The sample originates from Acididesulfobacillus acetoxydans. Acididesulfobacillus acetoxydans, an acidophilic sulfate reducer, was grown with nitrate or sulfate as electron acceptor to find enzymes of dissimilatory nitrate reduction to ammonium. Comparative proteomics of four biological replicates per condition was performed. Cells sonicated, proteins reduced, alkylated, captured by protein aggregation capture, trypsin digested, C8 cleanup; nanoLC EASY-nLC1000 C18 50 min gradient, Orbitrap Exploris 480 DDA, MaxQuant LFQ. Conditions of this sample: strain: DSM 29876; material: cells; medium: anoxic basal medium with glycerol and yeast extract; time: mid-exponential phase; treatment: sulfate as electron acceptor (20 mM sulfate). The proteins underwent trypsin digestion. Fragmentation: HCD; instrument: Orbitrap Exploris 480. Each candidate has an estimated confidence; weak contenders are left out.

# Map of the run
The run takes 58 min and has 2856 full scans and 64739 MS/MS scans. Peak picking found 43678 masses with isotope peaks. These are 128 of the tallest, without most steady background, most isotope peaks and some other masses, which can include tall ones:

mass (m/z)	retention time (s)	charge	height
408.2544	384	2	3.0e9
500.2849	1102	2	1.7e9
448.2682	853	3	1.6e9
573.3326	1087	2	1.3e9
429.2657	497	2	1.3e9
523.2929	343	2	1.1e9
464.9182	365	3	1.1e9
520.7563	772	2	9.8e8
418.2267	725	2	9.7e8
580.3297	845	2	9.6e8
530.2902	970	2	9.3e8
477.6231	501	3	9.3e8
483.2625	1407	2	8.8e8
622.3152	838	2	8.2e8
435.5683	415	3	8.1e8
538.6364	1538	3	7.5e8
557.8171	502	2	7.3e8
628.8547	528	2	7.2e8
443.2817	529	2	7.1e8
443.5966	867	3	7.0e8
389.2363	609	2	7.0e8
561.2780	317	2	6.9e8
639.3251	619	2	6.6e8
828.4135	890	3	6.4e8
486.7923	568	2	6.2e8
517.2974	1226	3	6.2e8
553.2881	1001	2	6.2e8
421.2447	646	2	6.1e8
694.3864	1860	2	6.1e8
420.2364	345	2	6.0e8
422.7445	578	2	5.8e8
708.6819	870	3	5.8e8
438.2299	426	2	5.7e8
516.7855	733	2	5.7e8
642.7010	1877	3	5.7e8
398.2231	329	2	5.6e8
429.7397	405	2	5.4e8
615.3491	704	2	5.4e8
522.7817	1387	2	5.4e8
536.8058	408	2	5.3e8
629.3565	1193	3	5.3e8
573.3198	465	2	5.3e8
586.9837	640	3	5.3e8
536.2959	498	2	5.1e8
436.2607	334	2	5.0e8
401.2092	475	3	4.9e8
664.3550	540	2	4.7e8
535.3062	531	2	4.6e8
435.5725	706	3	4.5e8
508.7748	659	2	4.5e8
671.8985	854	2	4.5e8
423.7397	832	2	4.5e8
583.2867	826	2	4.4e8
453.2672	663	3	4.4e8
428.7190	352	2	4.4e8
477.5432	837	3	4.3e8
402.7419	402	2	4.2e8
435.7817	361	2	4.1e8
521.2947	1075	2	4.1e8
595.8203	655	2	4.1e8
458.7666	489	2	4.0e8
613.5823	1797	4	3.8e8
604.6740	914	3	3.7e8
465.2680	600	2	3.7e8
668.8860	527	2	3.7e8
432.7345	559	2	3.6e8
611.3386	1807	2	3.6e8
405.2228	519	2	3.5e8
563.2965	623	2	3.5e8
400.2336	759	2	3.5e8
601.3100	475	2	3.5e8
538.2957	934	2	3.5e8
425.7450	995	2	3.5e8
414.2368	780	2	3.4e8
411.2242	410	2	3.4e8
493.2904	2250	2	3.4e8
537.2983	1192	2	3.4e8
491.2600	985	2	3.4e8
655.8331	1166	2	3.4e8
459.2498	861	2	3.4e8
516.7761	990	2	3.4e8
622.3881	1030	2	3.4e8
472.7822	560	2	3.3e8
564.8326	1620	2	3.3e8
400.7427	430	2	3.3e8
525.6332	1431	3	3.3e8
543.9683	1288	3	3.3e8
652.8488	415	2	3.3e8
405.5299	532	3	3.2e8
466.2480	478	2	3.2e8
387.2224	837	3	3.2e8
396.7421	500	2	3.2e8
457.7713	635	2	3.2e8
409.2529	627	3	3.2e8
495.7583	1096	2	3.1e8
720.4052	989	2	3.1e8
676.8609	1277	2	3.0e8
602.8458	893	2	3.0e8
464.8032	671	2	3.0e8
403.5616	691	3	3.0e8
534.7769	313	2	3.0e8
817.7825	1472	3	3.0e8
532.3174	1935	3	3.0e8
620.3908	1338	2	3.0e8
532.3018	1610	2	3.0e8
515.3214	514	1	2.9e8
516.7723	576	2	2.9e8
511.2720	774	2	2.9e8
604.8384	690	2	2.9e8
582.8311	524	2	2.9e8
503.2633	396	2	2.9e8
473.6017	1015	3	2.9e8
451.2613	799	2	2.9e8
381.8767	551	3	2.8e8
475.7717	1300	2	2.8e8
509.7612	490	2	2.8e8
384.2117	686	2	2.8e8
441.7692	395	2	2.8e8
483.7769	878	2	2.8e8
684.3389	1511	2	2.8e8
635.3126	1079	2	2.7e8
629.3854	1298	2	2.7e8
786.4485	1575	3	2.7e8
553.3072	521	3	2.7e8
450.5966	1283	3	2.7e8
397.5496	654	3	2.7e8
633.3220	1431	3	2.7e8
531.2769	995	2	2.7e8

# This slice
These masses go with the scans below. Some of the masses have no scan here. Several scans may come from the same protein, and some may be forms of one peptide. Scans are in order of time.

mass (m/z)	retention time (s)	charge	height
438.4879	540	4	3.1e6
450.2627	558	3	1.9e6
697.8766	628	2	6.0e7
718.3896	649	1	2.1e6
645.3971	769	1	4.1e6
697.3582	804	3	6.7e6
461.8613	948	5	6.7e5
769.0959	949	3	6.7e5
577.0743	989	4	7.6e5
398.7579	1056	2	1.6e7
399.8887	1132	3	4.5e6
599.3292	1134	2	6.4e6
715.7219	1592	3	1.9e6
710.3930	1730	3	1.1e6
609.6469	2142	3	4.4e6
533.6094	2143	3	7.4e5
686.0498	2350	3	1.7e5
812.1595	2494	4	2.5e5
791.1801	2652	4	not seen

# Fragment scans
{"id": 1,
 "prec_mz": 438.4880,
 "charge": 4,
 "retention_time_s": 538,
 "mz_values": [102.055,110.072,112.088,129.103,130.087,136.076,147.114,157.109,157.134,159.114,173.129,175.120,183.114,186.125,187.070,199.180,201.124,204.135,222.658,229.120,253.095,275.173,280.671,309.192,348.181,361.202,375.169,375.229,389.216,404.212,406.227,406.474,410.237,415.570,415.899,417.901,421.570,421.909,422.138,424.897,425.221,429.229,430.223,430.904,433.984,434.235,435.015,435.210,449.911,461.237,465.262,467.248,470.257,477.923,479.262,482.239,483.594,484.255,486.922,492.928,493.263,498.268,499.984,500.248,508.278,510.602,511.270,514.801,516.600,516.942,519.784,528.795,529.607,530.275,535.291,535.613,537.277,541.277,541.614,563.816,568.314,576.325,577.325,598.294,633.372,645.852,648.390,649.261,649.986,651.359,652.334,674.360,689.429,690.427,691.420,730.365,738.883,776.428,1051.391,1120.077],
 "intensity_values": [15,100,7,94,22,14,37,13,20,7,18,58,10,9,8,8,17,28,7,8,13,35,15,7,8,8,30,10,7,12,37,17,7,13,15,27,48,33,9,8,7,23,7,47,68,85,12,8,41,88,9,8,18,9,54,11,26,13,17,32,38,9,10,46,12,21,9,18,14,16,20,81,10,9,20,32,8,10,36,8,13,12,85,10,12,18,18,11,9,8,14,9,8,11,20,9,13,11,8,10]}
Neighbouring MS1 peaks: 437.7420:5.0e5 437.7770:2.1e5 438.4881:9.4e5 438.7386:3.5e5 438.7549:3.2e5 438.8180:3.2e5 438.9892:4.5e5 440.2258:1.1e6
Suggested sequence: EVRDTSLRVPHGEAGK
Estimated probability: 99%
Interpreted peaks:
y1+: 147.114
y2+: 204.135
y3+: 275.173
y4+: 404.212
y5+: 461.237
y6+: 598.294
y7++: 348.181
y12+++: 417.901
y14+++: 508.278
y15++++: 406.227
b2+: 229.120
b4+: 500.248
b8++: 479.262
b9++: 528.795
b10++: 577.325
b11++: 645.852
b11+++: 430.904
b12++: 674.360
b12+++: 449.911
b13++: 738.883
b13+++: 492.928
b14+++: 516.600
b15+++: 535.613
y1-H2O+: 129.103
y1-NH3+: 130.087
y2-H2O+: 186.125
y9-NH3++: 467.248
b4-H2O+: 482.239
b8-H2O++: 470.257
b9-H2O++: 519.784
b10-H2O++: 568.314
b13-NH3++: 730.365
a1+: 102.055
a2+: 201.124
parent-H2O++++: 433.984
parent-NH3++++: 434.235
internal-GE: 187.070
imm. H: 110.072
imm. R-NH3: 112.088
y15++++ isotope: 406.474
b13+++ isotope: 493.263

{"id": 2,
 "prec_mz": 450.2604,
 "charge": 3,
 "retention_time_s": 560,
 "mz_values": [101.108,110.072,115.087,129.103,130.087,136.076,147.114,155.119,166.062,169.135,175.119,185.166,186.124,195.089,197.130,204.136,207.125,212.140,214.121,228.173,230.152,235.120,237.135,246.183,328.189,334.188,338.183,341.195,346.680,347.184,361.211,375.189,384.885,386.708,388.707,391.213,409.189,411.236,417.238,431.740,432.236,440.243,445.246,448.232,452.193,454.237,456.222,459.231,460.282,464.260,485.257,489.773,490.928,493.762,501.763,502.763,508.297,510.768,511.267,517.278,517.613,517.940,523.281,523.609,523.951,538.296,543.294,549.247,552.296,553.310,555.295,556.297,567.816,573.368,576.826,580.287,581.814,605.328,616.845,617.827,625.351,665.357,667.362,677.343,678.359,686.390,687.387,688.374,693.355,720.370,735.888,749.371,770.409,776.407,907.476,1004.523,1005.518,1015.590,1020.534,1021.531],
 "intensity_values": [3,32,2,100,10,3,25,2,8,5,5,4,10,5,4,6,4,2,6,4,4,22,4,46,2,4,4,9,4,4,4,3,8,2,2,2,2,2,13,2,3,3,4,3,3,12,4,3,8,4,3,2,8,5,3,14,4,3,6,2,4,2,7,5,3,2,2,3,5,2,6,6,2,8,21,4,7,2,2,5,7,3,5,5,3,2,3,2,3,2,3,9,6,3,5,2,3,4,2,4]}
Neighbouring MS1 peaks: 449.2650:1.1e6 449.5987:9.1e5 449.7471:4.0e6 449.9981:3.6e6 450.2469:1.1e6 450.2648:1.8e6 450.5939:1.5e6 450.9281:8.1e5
Suggested sequence: VPHGEAGKIVDVK
Estimated probability: 99%
Interpreted peaks:
y1+: 147.114
y2+: 246.183
y3+: 361.211
y4+: 460.282
y5+: 573.368
y10+: 1015.590
y10++: 508.297
y11++: 576.826
y11+++: 384.885
y12++: 625.351
y12+++: 417.238
b2+: 197.130
b3+: 334.188
b4+: 391.213
b8+: 776.407
b8++: 388.707
b9++: 445.246
b11++: 552.296
y1-H2O+: 129.103
y1-NH3+: 130.087
y2-H2O+: 228.173
y11-H2O++: 567.816
y12-NH3++: 616.845
b11-H2O++: 543.294
a2+: 169.135
internal-IVD: 328.189
internal-PHGEAG: 549.247
imm. K: 101.108
imm. H: 110.072
Probable second peptide in the scan: TKPHVNVGTIGHVDHGK, 4+, precursor 449.75. Ions: y2+ 204.136, b2+ 230.152, y3+ 341.195, y4+ 456.222, y5+ 555.295, y7+ 749.371, y10+ 1020.534

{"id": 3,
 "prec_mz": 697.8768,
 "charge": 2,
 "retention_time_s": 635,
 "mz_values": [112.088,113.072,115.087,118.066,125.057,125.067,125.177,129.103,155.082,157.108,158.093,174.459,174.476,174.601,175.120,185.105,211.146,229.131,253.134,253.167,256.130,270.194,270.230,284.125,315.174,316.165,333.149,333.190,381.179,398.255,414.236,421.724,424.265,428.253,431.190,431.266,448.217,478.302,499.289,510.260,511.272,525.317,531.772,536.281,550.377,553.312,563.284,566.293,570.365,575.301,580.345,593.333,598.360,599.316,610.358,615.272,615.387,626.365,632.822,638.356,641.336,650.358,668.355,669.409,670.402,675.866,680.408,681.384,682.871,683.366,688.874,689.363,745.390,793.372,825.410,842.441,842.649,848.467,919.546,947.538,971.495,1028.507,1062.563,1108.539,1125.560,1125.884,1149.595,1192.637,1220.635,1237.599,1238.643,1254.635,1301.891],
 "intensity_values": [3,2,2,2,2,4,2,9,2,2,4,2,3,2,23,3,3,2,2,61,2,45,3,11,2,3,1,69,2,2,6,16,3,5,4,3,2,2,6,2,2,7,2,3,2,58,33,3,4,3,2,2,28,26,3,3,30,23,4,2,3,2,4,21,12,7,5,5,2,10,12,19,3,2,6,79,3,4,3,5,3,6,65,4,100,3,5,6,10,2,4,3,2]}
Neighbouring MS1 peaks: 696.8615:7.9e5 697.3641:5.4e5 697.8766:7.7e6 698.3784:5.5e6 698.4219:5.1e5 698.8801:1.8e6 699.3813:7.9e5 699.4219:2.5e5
Suggested sequence: LRPGEPPTVDSAR
Estimated probability: 99%
Interpreted peaks:
y1+: 175.120
y3+: 333.190
y4+: 448.217
y7+: 745.390
y8+: 842.441
y8++: 421.724
y10+: 1028.507
y11+: 1125.560
y11++: 563.284
y12++: 641.336
b2+: 270.194
b4+: 424.265
b5+: 553.312
b8+: 848.467
b9+: 947.538
b10+: 1062.563
b11+: 1149.595
b11++: 575.301
b12+: 1220.635
y1-H2O+: 157.108
y1-NH3+: 158.093
y2-NH3+: 229.131
y3-NH3+: 316.165
y4-NH3+: 431.190
y8-NH3+: 825.410
y11-NH3+: 1108.539
y12-NH3++: 632.822
b2-NH3+: 253.167
b5-NH3+: 536.281
b11-H2O++: 566.293
a5+: 525.317
a9+: 919.546
a12+: 1192.637
parent-H2O++: 688.874
parent-NH3++: 689.363
internal-PG: 155.082
internal-PGE: 284.125
internal-PGEP: 381.179
internal-PPTVD: 510.260
imm. R-NH3: 112.088

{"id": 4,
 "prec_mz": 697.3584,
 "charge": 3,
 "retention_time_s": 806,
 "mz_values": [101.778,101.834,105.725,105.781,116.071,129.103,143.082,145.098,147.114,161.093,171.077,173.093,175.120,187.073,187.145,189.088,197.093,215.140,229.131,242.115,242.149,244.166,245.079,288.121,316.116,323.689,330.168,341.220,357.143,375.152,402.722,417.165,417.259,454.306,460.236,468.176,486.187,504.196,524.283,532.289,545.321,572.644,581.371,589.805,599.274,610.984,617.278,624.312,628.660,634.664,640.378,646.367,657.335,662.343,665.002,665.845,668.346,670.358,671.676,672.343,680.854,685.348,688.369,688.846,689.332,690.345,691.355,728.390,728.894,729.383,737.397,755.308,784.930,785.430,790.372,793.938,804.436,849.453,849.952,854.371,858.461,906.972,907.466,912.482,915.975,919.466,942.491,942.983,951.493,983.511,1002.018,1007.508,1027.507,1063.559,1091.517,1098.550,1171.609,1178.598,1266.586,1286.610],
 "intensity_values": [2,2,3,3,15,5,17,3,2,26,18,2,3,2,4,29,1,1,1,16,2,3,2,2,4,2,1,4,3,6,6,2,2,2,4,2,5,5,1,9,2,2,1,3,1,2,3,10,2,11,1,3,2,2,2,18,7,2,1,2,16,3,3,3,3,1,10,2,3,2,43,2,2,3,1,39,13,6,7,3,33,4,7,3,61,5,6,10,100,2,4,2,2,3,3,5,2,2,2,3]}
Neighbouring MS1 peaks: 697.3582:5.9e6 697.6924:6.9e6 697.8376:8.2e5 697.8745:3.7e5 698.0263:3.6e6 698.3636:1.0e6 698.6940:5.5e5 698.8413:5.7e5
Suggested sequence: STADEIIIRGDDGTTQKNR
Estimated probability: 99%
Interpreted peaks:
y1+: 175.120
y3+: 417.259
y4+: 545.321
y5+: 646.367
y5++: 323.689
y7+: 804.436
y7++: 402.722
y8+: 919.466
y8++: 460.236
y10+: 1091.517
y11++: 624.312
y12++: 680.854
y13++: 737.397
y14++: 793.938
y15++: 858.461
y16++: 915.975
y16+++: 610.984
y17++: 951.493
y17+++: 634.664
y18++: 1002.018
y18+++: 668.346
b2+: 189.088
b4+: 375.152
b5+: 504.196
b6+: 617.278
b11+: 1171.609
y12-NH3++: 672.343
y13-H2O++: 728.390
y14-H2O++: 784.930
y14-NH3++: 785.430
y15-H2O++: 849.453
y15-NH3++: 849.952
y16-H2O++: 906.972
y16-NH3++: 907.466
y17-H2O++: 942.491
y17-NH3++: 942.983
b2-H2O+: 171.077
b3-H2O+: 242.115
b4-H2O+: 357.143
b5-H2O+: 486.187
b6-H2O+: 599.274
a2+: 161.093
parent-H2O+++: 691.355
internal-TA-CO: 145.098
internal-TA: 173.093
internal-AD: 187.073
internal-DE: 245.079
internal-TAD: 288.121
internal-ADE: 316.116
internal-TADE: 417.165
y13-H2O++ isotope: 728.894

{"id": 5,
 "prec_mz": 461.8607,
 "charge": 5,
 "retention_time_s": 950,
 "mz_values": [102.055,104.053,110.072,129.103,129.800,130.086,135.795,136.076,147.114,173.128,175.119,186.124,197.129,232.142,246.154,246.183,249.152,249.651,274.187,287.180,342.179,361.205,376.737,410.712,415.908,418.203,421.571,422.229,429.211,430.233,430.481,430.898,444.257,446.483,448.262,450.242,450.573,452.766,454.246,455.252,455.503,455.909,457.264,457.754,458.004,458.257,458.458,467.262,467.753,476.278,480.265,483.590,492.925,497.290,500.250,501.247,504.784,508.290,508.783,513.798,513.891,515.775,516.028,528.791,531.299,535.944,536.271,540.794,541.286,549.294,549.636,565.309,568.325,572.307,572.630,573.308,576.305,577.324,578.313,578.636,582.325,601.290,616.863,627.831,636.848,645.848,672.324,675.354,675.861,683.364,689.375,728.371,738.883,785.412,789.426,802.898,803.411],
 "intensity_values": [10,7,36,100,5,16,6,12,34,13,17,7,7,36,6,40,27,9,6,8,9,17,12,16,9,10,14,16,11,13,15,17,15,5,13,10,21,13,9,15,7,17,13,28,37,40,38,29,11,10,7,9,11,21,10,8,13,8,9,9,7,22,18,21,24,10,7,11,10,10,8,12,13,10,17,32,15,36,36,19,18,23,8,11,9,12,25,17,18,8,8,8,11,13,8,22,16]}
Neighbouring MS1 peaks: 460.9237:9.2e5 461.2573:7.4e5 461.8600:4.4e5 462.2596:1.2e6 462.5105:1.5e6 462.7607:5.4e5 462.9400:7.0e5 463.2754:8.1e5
Against scan 1, this peptide measures about 554.34 Da heavier. Recurring here: that scan's b4+, b9++, b10++, b11++, b11+++, b13++, b13+++ and y1+.
Suggested sequence: EVRDTSLRVPHGEAGKIVDVK
Estimated probability: 99%
Interpreted peaks:
y1+: 147.114
y2+: 246.183
y3+: 361.205
y5++: 287.180
y10++: 508.290
b4+: 500.250
b5+: 601.290
b9++: 528.791
b10++: 577.324
b11++: 645.848
b11+++: 430.898
b13++: 738.883
b13+++: 492.925
b15++: 802.898
b16+++: 578.313
y1-H2O+: 129.103
y1-NH3+: 130.086
b10-H2O++: 568.325
b11-H2O++: 636.848
a1+: 102.055
parent-H2O^5: 458.257
parent-NH3^5: 458.458
imm. H: 110.072

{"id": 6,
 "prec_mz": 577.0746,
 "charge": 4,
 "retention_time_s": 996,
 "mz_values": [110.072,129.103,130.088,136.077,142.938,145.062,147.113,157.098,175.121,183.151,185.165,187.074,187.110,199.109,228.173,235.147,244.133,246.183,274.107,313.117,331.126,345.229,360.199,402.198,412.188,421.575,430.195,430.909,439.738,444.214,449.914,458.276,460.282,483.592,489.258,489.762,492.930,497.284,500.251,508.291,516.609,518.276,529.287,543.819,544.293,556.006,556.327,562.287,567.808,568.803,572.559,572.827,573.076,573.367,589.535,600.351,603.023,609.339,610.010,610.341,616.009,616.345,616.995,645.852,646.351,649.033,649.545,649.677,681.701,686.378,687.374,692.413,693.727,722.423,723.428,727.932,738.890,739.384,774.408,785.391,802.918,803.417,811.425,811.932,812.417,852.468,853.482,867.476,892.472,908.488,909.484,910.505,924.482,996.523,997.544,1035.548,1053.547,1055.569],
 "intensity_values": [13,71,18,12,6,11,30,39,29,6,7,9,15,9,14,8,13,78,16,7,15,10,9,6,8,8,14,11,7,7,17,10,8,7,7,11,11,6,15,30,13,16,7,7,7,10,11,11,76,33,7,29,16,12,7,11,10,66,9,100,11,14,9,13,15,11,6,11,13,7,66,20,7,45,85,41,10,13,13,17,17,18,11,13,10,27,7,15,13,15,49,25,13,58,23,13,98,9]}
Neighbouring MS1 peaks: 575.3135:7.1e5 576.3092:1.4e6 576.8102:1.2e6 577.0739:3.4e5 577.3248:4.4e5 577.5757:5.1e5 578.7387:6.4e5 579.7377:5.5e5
Same neutral mass as scan 5, in a different charge state. Recurring here: that scan's b4+, b11++, b11+++, b13++, b13+++, y1+ and y2+.
Suggested sequence: EVRDTSLRVPHGEAGKIVDVK
Estimated probability: 99%
Interpreted peaks:
y1+: 147.113
y2+: 246.183
y4+: 460.282
y5+: 573.367
b4+: 500.251
b11++: 645.852
b11+++: 430.909
b12+++: 449.914
b13++: 738.890
b13+++: 492.930
b14++: 774.408
b14+++: 516.609
b15++: 802.918
b17+++: 616.009
b18+++: 649.033
b19+++: 687.374
y1-H2O+: 129.103
y1-NH3+: 130.088
y2-H2O+: 228.173
y12-H2O++: 616.345
internal-TSLR: 458.276
imm. H: 110.072
b11++ isotope: 646.351
b15++ isotope: 803.417
Probable second peptide in the scan: VGSGEITYAVR, 2+, precursor 576.31. Ions: b2+ 157.098, y1+ 175.121, b3+ 244.133, y3+ 345.229, b5+ 430.195, y4+ 508.291, y5+ 609.339, y6+ 722.423, y8+ 908.488

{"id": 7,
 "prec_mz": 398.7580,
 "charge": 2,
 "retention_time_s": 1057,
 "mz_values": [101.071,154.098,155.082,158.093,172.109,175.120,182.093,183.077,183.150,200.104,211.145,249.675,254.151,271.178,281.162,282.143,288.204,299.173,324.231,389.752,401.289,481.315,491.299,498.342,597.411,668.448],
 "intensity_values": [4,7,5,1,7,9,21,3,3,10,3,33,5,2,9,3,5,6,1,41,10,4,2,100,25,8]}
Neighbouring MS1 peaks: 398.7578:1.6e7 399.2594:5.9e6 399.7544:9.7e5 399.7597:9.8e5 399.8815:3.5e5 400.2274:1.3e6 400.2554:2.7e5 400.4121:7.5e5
Suggested sequence: QAVPLLR
Estimated probability: 99%
Interpreted peaks:
y1+: 175.120
y2+: 288.204
y3+: 401.289
y4+: 498.342
y4++: 249.675
y5+: 597.411
y6+: 668.448
b2+: 200.104
b3+: 299.173
y1-NH3+: 158.093
y4-NH3+: 481.315
b2-H2O+: 182.093
b2-NH3+: 183.077
b3-H2O+: 281.162
b3-NH3+: 282.143
b5-H2O+: 491.299
a1+: 101.071
a2+: 172.109
a3+: 271.178
parent-H2O++: 389.752
internal-PL-CO: 183.150
internal-PL: 211.145
internal-PLL: 324.231

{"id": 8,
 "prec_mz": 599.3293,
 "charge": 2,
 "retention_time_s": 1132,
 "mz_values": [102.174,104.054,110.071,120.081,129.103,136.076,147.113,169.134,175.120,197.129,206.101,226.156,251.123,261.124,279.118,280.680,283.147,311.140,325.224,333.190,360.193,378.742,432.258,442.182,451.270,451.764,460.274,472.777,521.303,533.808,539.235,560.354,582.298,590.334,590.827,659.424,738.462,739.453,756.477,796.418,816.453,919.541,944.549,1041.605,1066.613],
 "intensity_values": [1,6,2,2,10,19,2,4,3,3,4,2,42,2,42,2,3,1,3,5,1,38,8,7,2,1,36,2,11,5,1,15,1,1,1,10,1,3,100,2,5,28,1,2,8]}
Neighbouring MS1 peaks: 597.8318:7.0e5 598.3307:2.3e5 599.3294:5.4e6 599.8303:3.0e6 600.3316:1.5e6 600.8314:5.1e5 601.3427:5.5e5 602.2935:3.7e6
Suggested sequence: MFYPVKVGTR
Estimated probability: 99%
Interpreted peaks:
y1+: 175.120
y3+: 333.190
y4+: 432.258
y5+: 560.354
y5++: 280.680
y6+: 659.424
y7+: 756.477
y7++: 378.742
y8+: 919.541
y8++: 460.274
y9+: 1066.613
y9++: 533.808
b2+: 279.118
b3+: 442.182
b4+: 539.235
y7-H2O+: 738.462
y7-NH3+: 739.453
y8-H2O++: 451.270
y8-NH3++: 451.764
a2+: 251.123
internal-PV-CO: 169.134
internal-PV: 197.129
internal-YP: 261.124
internal-FY-CO: 283.147
internal-FY: 311.140
internal-PVK: 325.224
internal-YPV: 360.193
imm. M: 104.054
imm. F: 120.081
imm. Y: 136.076

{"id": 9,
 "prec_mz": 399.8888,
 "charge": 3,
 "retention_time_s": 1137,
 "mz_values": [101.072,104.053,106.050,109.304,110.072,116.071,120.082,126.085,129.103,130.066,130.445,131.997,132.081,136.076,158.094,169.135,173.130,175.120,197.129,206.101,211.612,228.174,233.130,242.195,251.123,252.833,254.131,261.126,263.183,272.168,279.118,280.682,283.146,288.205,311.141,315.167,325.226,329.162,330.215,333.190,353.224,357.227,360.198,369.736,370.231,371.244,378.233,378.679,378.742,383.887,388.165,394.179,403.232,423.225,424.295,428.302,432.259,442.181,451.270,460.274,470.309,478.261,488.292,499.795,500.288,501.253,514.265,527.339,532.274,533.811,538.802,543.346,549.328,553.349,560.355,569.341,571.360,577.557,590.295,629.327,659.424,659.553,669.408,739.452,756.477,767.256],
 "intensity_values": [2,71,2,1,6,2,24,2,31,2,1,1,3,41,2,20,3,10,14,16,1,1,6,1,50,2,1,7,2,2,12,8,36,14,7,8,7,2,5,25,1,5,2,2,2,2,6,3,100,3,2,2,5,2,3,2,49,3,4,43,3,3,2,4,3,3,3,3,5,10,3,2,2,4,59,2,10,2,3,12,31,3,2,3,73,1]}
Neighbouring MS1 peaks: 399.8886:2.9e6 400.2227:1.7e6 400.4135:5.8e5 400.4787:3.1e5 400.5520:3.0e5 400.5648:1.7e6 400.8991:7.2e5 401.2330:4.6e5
Same neutral mass as scan 8, at another charge and at about the same time. The peaks in common include that scan's y4+, y5+, y5++, y6+, y7+, y7++, y8++ and y9++.
Suggested sequence: MFYPVKVGTR
Estimated probability: 99%
Interpreted peaks:
y1+: 175.120
y3+: 333.190
y4+: 432.259
y5+: 560.355
y5++: 280.682
y6+: 659.424
y6++: 330.215
y7+: 756.477
y7++: 378.742
y8++: 460.274
y9++: 533.811
b2+: 279.118
b3+: 442.181
y1-NH3+: 158.094
y5-NH3++: 272.168
y7-NH3+: 739.452
y7-H2O++: 369.736
y7-NH3++: 370.231
y8-H2O++: 451.270
a2+: 251.123
internal-PV-CO: 169.135
internal-PV: 197.129
internal-VK: 228.174
internal-YP-CO: 233.130
internal-YP: 261.126
internal-FY-CO: 283.146
internal-FY: 311.141
internal-PVK: 325.226
internal-PVKV: 424.295
internal-YPVK: 488.292
imm. M: 104.053
imm. F: 120.082
imm. Y: 136.076

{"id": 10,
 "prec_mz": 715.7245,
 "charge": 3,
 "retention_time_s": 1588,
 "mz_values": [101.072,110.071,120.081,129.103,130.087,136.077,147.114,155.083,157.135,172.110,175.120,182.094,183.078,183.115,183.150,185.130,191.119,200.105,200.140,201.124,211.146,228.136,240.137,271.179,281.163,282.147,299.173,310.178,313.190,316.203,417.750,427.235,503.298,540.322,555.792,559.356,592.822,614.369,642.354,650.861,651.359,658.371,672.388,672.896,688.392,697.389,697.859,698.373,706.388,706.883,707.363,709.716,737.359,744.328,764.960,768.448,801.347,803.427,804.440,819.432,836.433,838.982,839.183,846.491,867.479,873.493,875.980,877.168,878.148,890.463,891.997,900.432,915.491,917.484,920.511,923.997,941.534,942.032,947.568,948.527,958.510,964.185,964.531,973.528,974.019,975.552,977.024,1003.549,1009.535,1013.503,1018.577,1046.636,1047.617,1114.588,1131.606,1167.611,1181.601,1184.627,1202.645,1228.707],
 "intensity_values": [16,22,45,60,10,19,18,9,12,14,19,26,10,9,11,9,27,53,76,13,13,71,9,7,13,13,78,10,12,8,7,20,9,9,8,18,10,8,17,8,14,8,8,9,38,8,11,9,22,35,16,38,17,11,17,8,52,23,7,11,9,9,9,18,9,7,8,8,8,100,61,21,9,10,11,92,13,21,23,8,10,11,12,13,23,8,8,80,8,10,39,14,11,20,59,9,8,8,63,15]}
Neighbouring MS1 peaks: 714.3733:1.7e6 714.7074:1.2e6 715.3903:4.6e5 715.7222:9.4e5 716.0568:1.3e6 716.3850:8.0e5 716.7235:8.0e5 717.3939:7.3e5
Relative to scan 7, this peptide measures about 1348.65 Da heavier. The peaks in common include scan 7's b2+ and b3+. Moved by the same mass, divided by the ion's charge: scan 7's y4++ to 923.997 (y17++ here).
Suggested sequence: QAVPLLRADAPLVGTGM(ox)EYK
Estimated probability: 90%
Interpreted peaks:
y1+: 147.114
y2+: 310.178
y6+: 744.328
y7+: 801.347
y8+: 900.432
y9+: 1013.503
y11+: 1181.601
y17++: 923.997
y18++: 973.528
b2+: 200.105
b3+: 299.173
y1-H2O+: 129.103
y1-NH3+: 130.087
y17-CH4SO++: 891.997
y17-NH3++: 915.491
y18-CH4SO++: 941.534
y18-H2O++: 964.531
b2-H2O+: 182.094
b2-NH3+: 183.078
b3-H2O+: 281.163
b3-NH3+: 282.147
b10-NH3+: 1018.577
b12-NH3+: 1228.707
b12-H2O++: 614.369
a1+: 101.072
a2+: 172.110
a3+: 271.179
parent-H2O+++: 709.716
imm. Y: 136.077
y18-CH4SO++ isotope: 942.032
Probable second peptide in the scan: NLAQISDEGTLLR, 2+, precursor 715.39. Ions: y1+ 175.120, b2+ 228.136, b4+ 427.235, y5+ 559.356, y7+ 803.427, y8+ 890.463, y9+ 1003.549, y10+ 1131.606, y11+ 1202.645

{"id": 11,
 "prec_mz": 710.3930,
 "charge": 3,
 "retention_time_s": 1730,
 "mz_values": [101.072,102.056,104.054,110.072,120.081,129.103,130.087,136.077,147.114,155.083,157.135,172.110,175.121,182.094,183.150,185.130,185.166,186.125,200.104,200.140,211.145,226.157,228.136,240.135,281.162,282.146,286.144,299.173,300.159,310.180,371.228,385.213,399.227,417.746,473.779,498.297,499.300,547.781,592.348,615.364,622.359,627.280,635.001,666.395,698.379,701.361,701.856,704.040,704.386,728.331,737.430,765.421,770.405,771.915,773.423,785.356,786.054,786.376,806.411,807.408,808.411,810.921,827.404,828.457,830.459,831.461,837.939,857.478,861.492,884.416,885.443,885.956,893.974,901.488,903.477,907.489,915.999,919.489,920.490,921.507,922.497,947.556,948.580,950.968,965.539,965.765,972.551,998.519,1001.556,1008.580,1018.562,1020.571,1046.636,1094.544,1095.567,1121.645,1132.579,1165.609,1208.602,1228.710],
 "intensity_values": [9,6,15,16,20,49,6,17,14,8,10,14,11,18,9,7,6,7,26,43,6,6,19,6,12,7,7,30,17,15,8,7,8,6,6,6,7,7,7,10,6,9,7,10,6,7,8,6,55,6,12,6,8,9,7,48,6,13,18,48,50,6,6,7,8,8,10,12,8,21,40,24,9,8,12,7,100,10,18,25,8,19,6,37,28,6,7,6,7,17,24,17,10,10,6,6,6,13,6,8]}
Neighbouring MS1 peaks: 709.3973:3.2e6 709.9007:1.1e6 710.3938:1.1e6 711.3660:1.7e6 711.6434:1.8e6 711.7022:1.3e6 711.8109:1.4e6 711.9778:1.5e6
Against scan 10, this peptide measures about 15.99 Da lighter. The peaks in common include scan 10's b2+, b3+, y1+ and y2+. Moved by the same mass, divided by the ion's charge: that scan's y6+ to 728.331, y7+ to 785.356, y11+ to 1165.609, y17++ to 915.999, y18++ to 965.539.
Suggested sequence: QAVPLLRADAPLVGTGMEYK
Estimated probability: 99%
Interpreted peaks:
y1+: 147.114
y2+: 310.180
y5+: 627.280
y6+: 728.331
y7+: 785.356
y8+: 884.416
y10+: 1094.544
y10++: 547.781
y11+: 1165.609
y15++: 810.921
y17++: 915.999
y18++: 965.539
b2+: 200.104
b3+: 299.173
y1-H2O+: 129.103
y1-NH3+: 130.087
y17-NH3++: 907.489
b2-H2O+: 182.094
b3-H2O+: 281.162
b3-NH3+: 282.146
b9-H2O++: 473.779
b10-NH3+: 1018.562
b12-NH3+: 1228.710
b18-H2O++: 901.488
a1+: 101.072
a2+: 172.110
parent-H2O+++: 704.386
internal-LVGT: 371.228
internal-PLLRAD: 666.395
imm. E: 102.056
imm. M: 104.054
imm. Y: 136.077
Probable second peptide in the scan: LADVVLPGASFAEK, 2+, precursor 708.90. Ions: b2+ 185.130, b3+ 300.159, b4+ 399.227, b5+ 498.297, y8+ 806.411, y9+ 919.489

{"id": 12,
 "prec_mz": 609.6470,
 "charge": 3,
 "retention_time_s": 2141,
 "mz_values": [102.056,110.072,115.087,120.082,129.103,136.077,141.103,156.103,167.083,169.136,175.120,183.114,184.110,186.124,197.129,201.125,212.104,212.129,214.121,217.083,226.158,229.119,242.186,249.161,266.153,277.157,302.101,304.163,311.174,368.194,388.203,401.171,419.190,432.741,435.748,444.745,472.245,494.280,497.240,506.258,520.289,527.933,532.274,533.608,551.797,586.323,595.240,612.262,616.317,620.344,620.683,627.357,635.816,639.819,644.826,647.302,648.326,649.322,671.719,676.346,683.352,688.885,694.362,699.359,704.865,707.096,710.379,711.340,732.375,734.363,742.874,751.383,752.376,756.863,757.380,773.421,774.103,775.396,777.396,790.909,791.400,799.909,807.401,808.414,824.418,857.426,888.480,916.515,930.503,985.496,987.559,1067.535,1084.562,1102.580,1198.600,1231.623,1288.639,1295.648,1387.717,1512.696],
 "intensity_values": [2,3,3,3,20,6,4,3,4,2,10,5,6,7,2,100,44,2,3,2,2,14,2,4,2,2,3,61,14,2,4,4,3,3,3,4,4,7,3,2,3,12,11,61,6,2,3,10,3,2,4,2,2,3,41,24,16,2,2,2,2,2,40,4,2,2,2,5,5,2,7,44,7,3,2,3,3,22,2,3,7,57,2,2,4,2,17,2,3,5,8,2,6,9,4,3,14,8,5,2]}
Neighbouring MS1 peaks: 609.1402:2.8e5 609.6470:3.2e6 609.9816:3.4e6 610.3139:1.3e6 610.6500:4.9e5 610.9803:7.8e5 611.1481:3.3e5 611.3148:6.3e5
Suggested sequence: DIPNVGEDVLKDLDER
Estimated probability: 99%
Interpreted peaks:
y1+: 175.120
y2+: 304.163
y3+: 419.190
y4+: 532.274
y5+: 647.302
y6+: 775.396
y6++: 388.203
y7+: 888.480
y7++: 444.745
y8+: 987.559
y8++: 494.280
y9+: 1102.580
y9++: 551.797
y10+: 1231.623
y10++: 616.317
y11+: 1288.639
y11++: 644.826
y12+: 1387.717
y12++: 694.362
y13++: 751.383
y14++: 799.909
y14+++: 533.608
b2+: 229.119
b12+: 1295.648
b12++: 648.326
b13++: 704.865
y6-H2O+: 757.380
y9-H2O+: 1084.562
y11-H2O++: 635.816
y13-NH3++: 742.874
y14-H2O++: 790.909
y14-NH3++: 791.400
b12-NH3++: 639.819
a2+: 201.125
internal-PN-CO: 184.110
internal-NV-CO: 186.124
internal-PN: 212.104
internal-NV: 214.121
internal-LK: 242.186
internal-GED: 302.101
internal-PNV: 311.174
internal-PNVG: 368.194
internal-VGED: 401.171
internal-KDLD: 472.245
internal-PNVGE: 497.240
internal-PNVGED: 612.262
imm. E: 102.056

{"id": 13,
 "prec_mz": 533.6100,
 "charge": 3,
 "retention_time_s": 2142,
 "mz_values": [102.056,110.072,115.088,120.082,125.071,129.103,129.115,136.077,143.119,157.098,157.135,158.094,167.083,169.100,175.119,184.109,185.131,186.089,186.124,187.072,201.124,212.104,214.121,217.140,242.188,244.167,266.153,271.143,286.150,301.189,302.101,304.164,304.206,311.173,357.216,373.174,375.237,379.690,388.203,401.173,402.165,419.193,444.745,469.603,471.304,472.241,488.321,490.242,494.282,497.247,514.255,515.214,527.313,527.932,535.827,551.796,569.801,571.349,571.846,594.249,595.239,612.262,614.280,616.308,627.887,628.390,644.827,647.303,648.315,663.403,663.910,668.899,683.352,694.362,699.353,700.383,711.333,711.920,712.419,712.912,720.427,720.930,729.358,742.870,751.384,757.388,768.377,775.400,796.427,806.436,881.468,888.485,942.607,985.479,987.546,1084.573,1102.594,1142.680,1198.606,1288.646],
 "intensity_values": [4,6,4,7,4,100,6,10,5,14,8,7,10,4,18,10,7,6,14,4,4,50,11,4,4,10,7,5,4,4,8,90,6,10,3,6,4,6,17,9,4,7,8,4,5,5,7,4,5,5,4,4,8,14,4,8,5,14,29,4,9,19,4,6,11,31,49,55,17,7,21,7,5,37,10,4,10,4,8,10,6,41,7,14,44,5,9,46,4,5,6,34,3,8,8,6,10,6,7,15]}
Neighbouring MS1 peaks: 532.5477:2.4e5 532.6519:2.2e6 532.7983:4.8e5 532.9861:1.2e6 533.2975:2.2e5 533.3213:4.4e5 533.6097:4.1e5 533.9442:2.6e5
Relative to scan 12, this peptide measures about 228.11 Da lighter. The two peak together, so the shorter may have broken off the longer in the ion source. Shared peaks include that scan's y7++, y8+, y8++, y9++, y11+, y11++, y12++ and y13++.
Suggested sequence: PNVGEDVLKDLDER
Estimated probability: 99%
Interpreted peaks:
y1+: 175.119
y2+: 304.164
y3+: 419.193
y5+: 647.303
y6+: 775.400
y6++: 388.203
y7+: 888.485
y7++: 444.745
y8+: 987.546
y8++: 494.282
y9++: 551.796
y11+: 1288.646
y11++: 644.827
y12++: 694.362
y13++: 751.384
b2+: 212.104
b3+: 311.173
b6+: 612.262
b7+: 711.333
y1-NH3+: 158.094
y2-H2O+: 286.150
y3-NH3+: 402.165
y6-H2O+: 757.388
y6-NH3++: 379.690
y9-H2O+: 1084.573
y13-NH3++: 742.870
b6-NH3+: 595.239
a2+: 184.109
parent-NH3+++: 527.932
internal-VG-CO: 129.103
internal-VG: 157.098
internal-NV-CO: 186.124
internal-GE: 187.072
internal-NV: 214.121
internal-LK: 242.188
internal-NVG: 271.143
internal-GED: 302.101
internal-LKD: 357.216
internal-KDLD: 472.241
imm. E: 102.056
imm. R: 129.115

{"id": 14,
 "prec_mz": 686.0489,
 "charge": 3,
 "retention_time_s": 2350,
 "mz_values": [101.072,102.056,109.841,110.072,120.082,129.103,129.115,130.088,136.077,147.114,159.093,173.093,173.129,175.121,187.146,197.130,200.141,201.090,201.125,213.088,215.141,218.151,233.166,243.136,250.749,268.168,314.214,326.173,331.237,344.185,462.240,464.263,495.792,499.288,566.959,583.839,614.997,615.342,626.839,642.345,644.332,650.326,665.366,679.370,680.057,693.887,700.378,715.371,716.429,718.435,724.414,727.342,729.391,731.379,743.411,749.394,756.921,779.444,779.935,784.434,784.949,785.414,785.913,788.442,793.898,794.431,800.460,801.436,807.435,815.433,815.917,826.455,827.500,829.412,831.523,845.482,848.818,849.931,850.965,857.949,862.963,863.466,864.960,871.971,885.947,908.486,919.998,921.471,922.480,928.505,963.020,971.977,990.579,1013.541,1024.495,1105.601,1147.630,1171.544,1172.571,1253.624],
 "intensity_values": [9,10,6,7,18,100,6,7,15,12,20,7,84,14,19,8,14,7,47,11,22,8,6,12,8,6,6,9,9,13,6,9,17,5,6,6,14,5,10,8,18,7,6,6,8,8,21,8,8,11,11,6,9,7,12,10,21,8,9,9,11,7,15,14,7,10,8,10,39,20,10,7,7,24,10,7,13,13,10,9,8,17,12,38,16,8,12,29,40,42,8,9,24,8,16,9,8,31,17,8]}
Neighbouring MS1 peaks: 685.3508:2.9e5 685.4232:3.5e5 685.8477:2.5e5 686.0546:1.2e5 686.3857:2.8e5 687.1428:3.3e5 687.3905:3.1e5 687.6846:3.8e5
Suggested sequence: SLLETLFFDPKRYDLAK
Estimated probability: 99%
Interpreted peaks:
y1+: 147.114
y2+: 218.151
y3+: 331.237
y8+: 990.579
y8++: 495.792
y9+: 1105.601
y10++: 626.839
y11++: 700.378
y12++: 756.921
y13++: 807.435
y14++: 871.971
y15++: 928.505
b2+: 201.125
b3+: 314.214
b12++: 724.414
b14++: 863.466
b15++: 919.998
y1-H2O+: 129.103
y1-NH3+: 130.088
y2-H2O+: 200.141
y14-H2O++: 862.963
a2+: 173.129
internal-LET-H2O: 326.173
internal-LET: 344.185
imm. E: 102.056
imm. F: 120.082
imm. R: 129.115
imm. Y: 136.077

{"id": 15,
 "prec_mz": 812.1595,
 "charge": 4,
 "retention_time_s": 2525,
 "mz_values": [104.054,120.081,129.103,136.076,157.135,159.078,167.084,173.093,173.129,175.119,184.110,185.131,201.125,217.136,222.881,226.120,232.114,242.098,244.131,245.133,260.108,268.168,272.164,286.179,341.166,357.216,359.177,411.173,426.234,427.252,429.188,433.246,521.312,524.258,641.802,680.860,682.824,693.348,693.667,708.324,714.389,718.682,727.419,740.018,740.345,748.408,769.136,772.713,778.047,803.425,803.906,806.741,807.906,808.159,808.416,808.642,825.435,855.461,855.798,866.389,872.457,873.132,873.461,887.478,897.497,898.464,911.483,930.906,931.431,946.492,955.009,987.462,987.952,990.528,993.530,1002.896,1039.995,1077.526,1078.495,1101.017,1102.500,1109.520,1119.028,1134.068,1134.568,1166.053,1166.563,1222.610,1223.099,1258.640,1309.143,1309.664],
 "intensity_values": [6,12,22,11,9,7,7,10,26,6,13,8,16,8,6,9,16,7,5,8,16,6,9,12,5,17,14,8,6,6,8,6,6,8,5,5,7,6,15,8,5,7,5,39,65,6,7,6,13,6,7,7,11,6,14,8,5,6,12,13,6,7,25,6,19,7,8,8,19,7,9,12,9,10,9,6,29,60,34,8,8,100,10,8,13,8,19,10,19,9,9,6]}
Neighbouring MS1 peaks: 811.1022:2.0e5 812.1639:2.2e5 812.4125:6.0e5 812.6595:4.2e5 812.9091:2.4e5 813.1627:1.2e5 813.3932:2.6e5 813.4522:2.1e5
Suggested sequence: QMVSIATALIPFLEHDDANRALMGSNM(ox)QR
Estimated probability: 60%
Competing matches: QMVSIATALIPFLEHDDANRALM(ox)GSNMQR (25%)
The doubt is over which residue is modified.
Interpreted peaks for the leading candidate:
y1+: 175.119
y12++: 682.824
y13++: 740.345
y15++: 866.389
y16++: 930.906
y17++: 987.462
y19++: 1109.520
y19+++: 740.018
y20++: 1166.053
y21++: 1222.610
b2+: 260.108
b3+: 359.177
y7-H2O++: 411.173
y19-NH3++: 1101.017
b2-H2O+: 242.098
b3-H2O+: 341.166
b4-NH3+: 429.188
b9-H2O+: 897.497
b9-NH3+: 898.464
a2+: 232.114
parent-NH3++++: 807.906
internal-ATA-H2O: 226.120
internal-ATA: 244.131
internal-IAT-H2O: 268.168
internal-SIA: 272.164
internal-IAT: 286.179
internal-IATA: 357.216
imm. M: 104.054
imm. F: 120.081
parent-NH3++++ isotope: 808.159
parent-NH3++++ 2nd isotope: 808.416
y20++ isotope: 1166.563

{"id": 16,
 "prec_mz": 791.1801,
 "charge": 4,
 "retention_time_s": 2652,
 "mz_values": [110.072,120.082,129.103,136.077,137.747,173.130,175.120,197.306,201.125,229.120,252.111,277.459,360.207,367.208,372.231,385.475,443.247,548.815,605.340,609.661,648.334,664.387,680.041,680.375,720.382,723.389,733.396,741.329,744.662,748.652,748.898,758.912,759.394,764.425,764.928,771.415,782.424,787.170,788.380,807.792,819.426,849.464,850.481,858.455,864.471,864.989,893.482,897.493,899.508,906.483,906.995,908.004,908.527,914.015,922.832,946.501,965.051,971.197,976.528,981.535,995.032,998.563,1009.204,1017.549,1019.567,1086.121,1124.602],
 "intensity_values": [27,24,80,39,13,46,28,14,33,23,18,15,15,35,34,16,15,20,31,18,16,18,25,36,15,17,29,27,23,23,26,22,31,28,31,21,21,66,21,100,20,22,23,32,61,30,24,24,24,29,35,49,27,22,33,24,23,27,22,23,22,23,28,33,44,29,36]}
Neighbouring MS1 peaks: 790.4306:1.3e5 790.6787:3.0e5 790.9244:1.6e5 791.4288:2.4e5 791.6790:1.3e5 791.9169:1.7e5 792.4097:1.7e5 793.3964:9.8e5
Suggested sequence: LGPEEITRDIPNVGEDVLKDLDERGIIR
Estimated probability: 60%
Interpreted peaks:
y1+: 175.120
y6++: 372.231
y11++: 664.387
y15++: 864.471
y16++: 914.015
y18++: 1019.567
y18+++: 680.041
y26++++: 748.652
b10+: 1124.602
y18+++ isotope: 680.375
y26++++ isotope: 748.898

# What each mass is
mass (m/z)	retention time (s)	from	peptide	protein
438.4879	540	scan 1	EVRDTSLRVPHGEAGK	rpoB
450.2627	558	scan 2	VPHGEAGKIVDVK	rpoB
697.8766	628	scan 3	LRPGEPPTVDSAR	rpoB
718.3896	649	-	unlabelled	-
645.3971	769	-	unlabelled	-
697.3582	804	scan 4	STADEIIIRGDDGTTQKNR	rpoB
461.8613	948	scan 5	EVRDTSLRVPHGEAGKIVDVK	rpoB
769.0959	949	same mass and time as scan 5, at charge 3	EVRDTSLRVPHGEAGKIVDVK	rpoB
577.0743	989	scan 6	EVRDTSLRVPHGEAGKIVDVK	rpoB
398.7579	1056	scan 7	QAVPLLR	rpoB
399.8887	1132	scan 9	MFYPVKVGTR	rpoB
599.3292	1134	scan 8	MFYPVKVGTR	rpoB
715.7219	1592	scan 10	QAVPLLRADAPLVGTGM(ox)EYK	rpoB
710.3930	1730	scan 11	QAVPLLRADAPLVGTGMEYK	rpoB
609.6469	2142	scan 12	DIPNVGEDVLKDLDER	rpoB
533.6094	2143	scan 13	PNVGEDVLKDLDER	rpoB
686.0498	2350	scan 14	SLLETLFFDPKRYDLAK	rpoB
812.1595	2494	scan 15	QMVSIATALIPFLEHDDANRALMGSNM(ox)QR (site uncertain)	rpoB
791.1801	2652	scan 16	LGPEEITRDIPNVGEDVLKDLDERGIIR (uncertain)	rpoB, if the peptide is right

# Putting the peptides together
- Scans 1, 2, 3, 4, 5, 6, 7, 8, 9, 10, 11, 12, 13, 14 and 15: 12 peptides of DNA-directed RNA polymerase subunit beta (rpoB, A0A8S0VVU2). These scans cover residues 1-10, 238-267, 529-577, 597-615, 716-731 and 775-795 of its 1121 residues. Scan 16 may belong here too.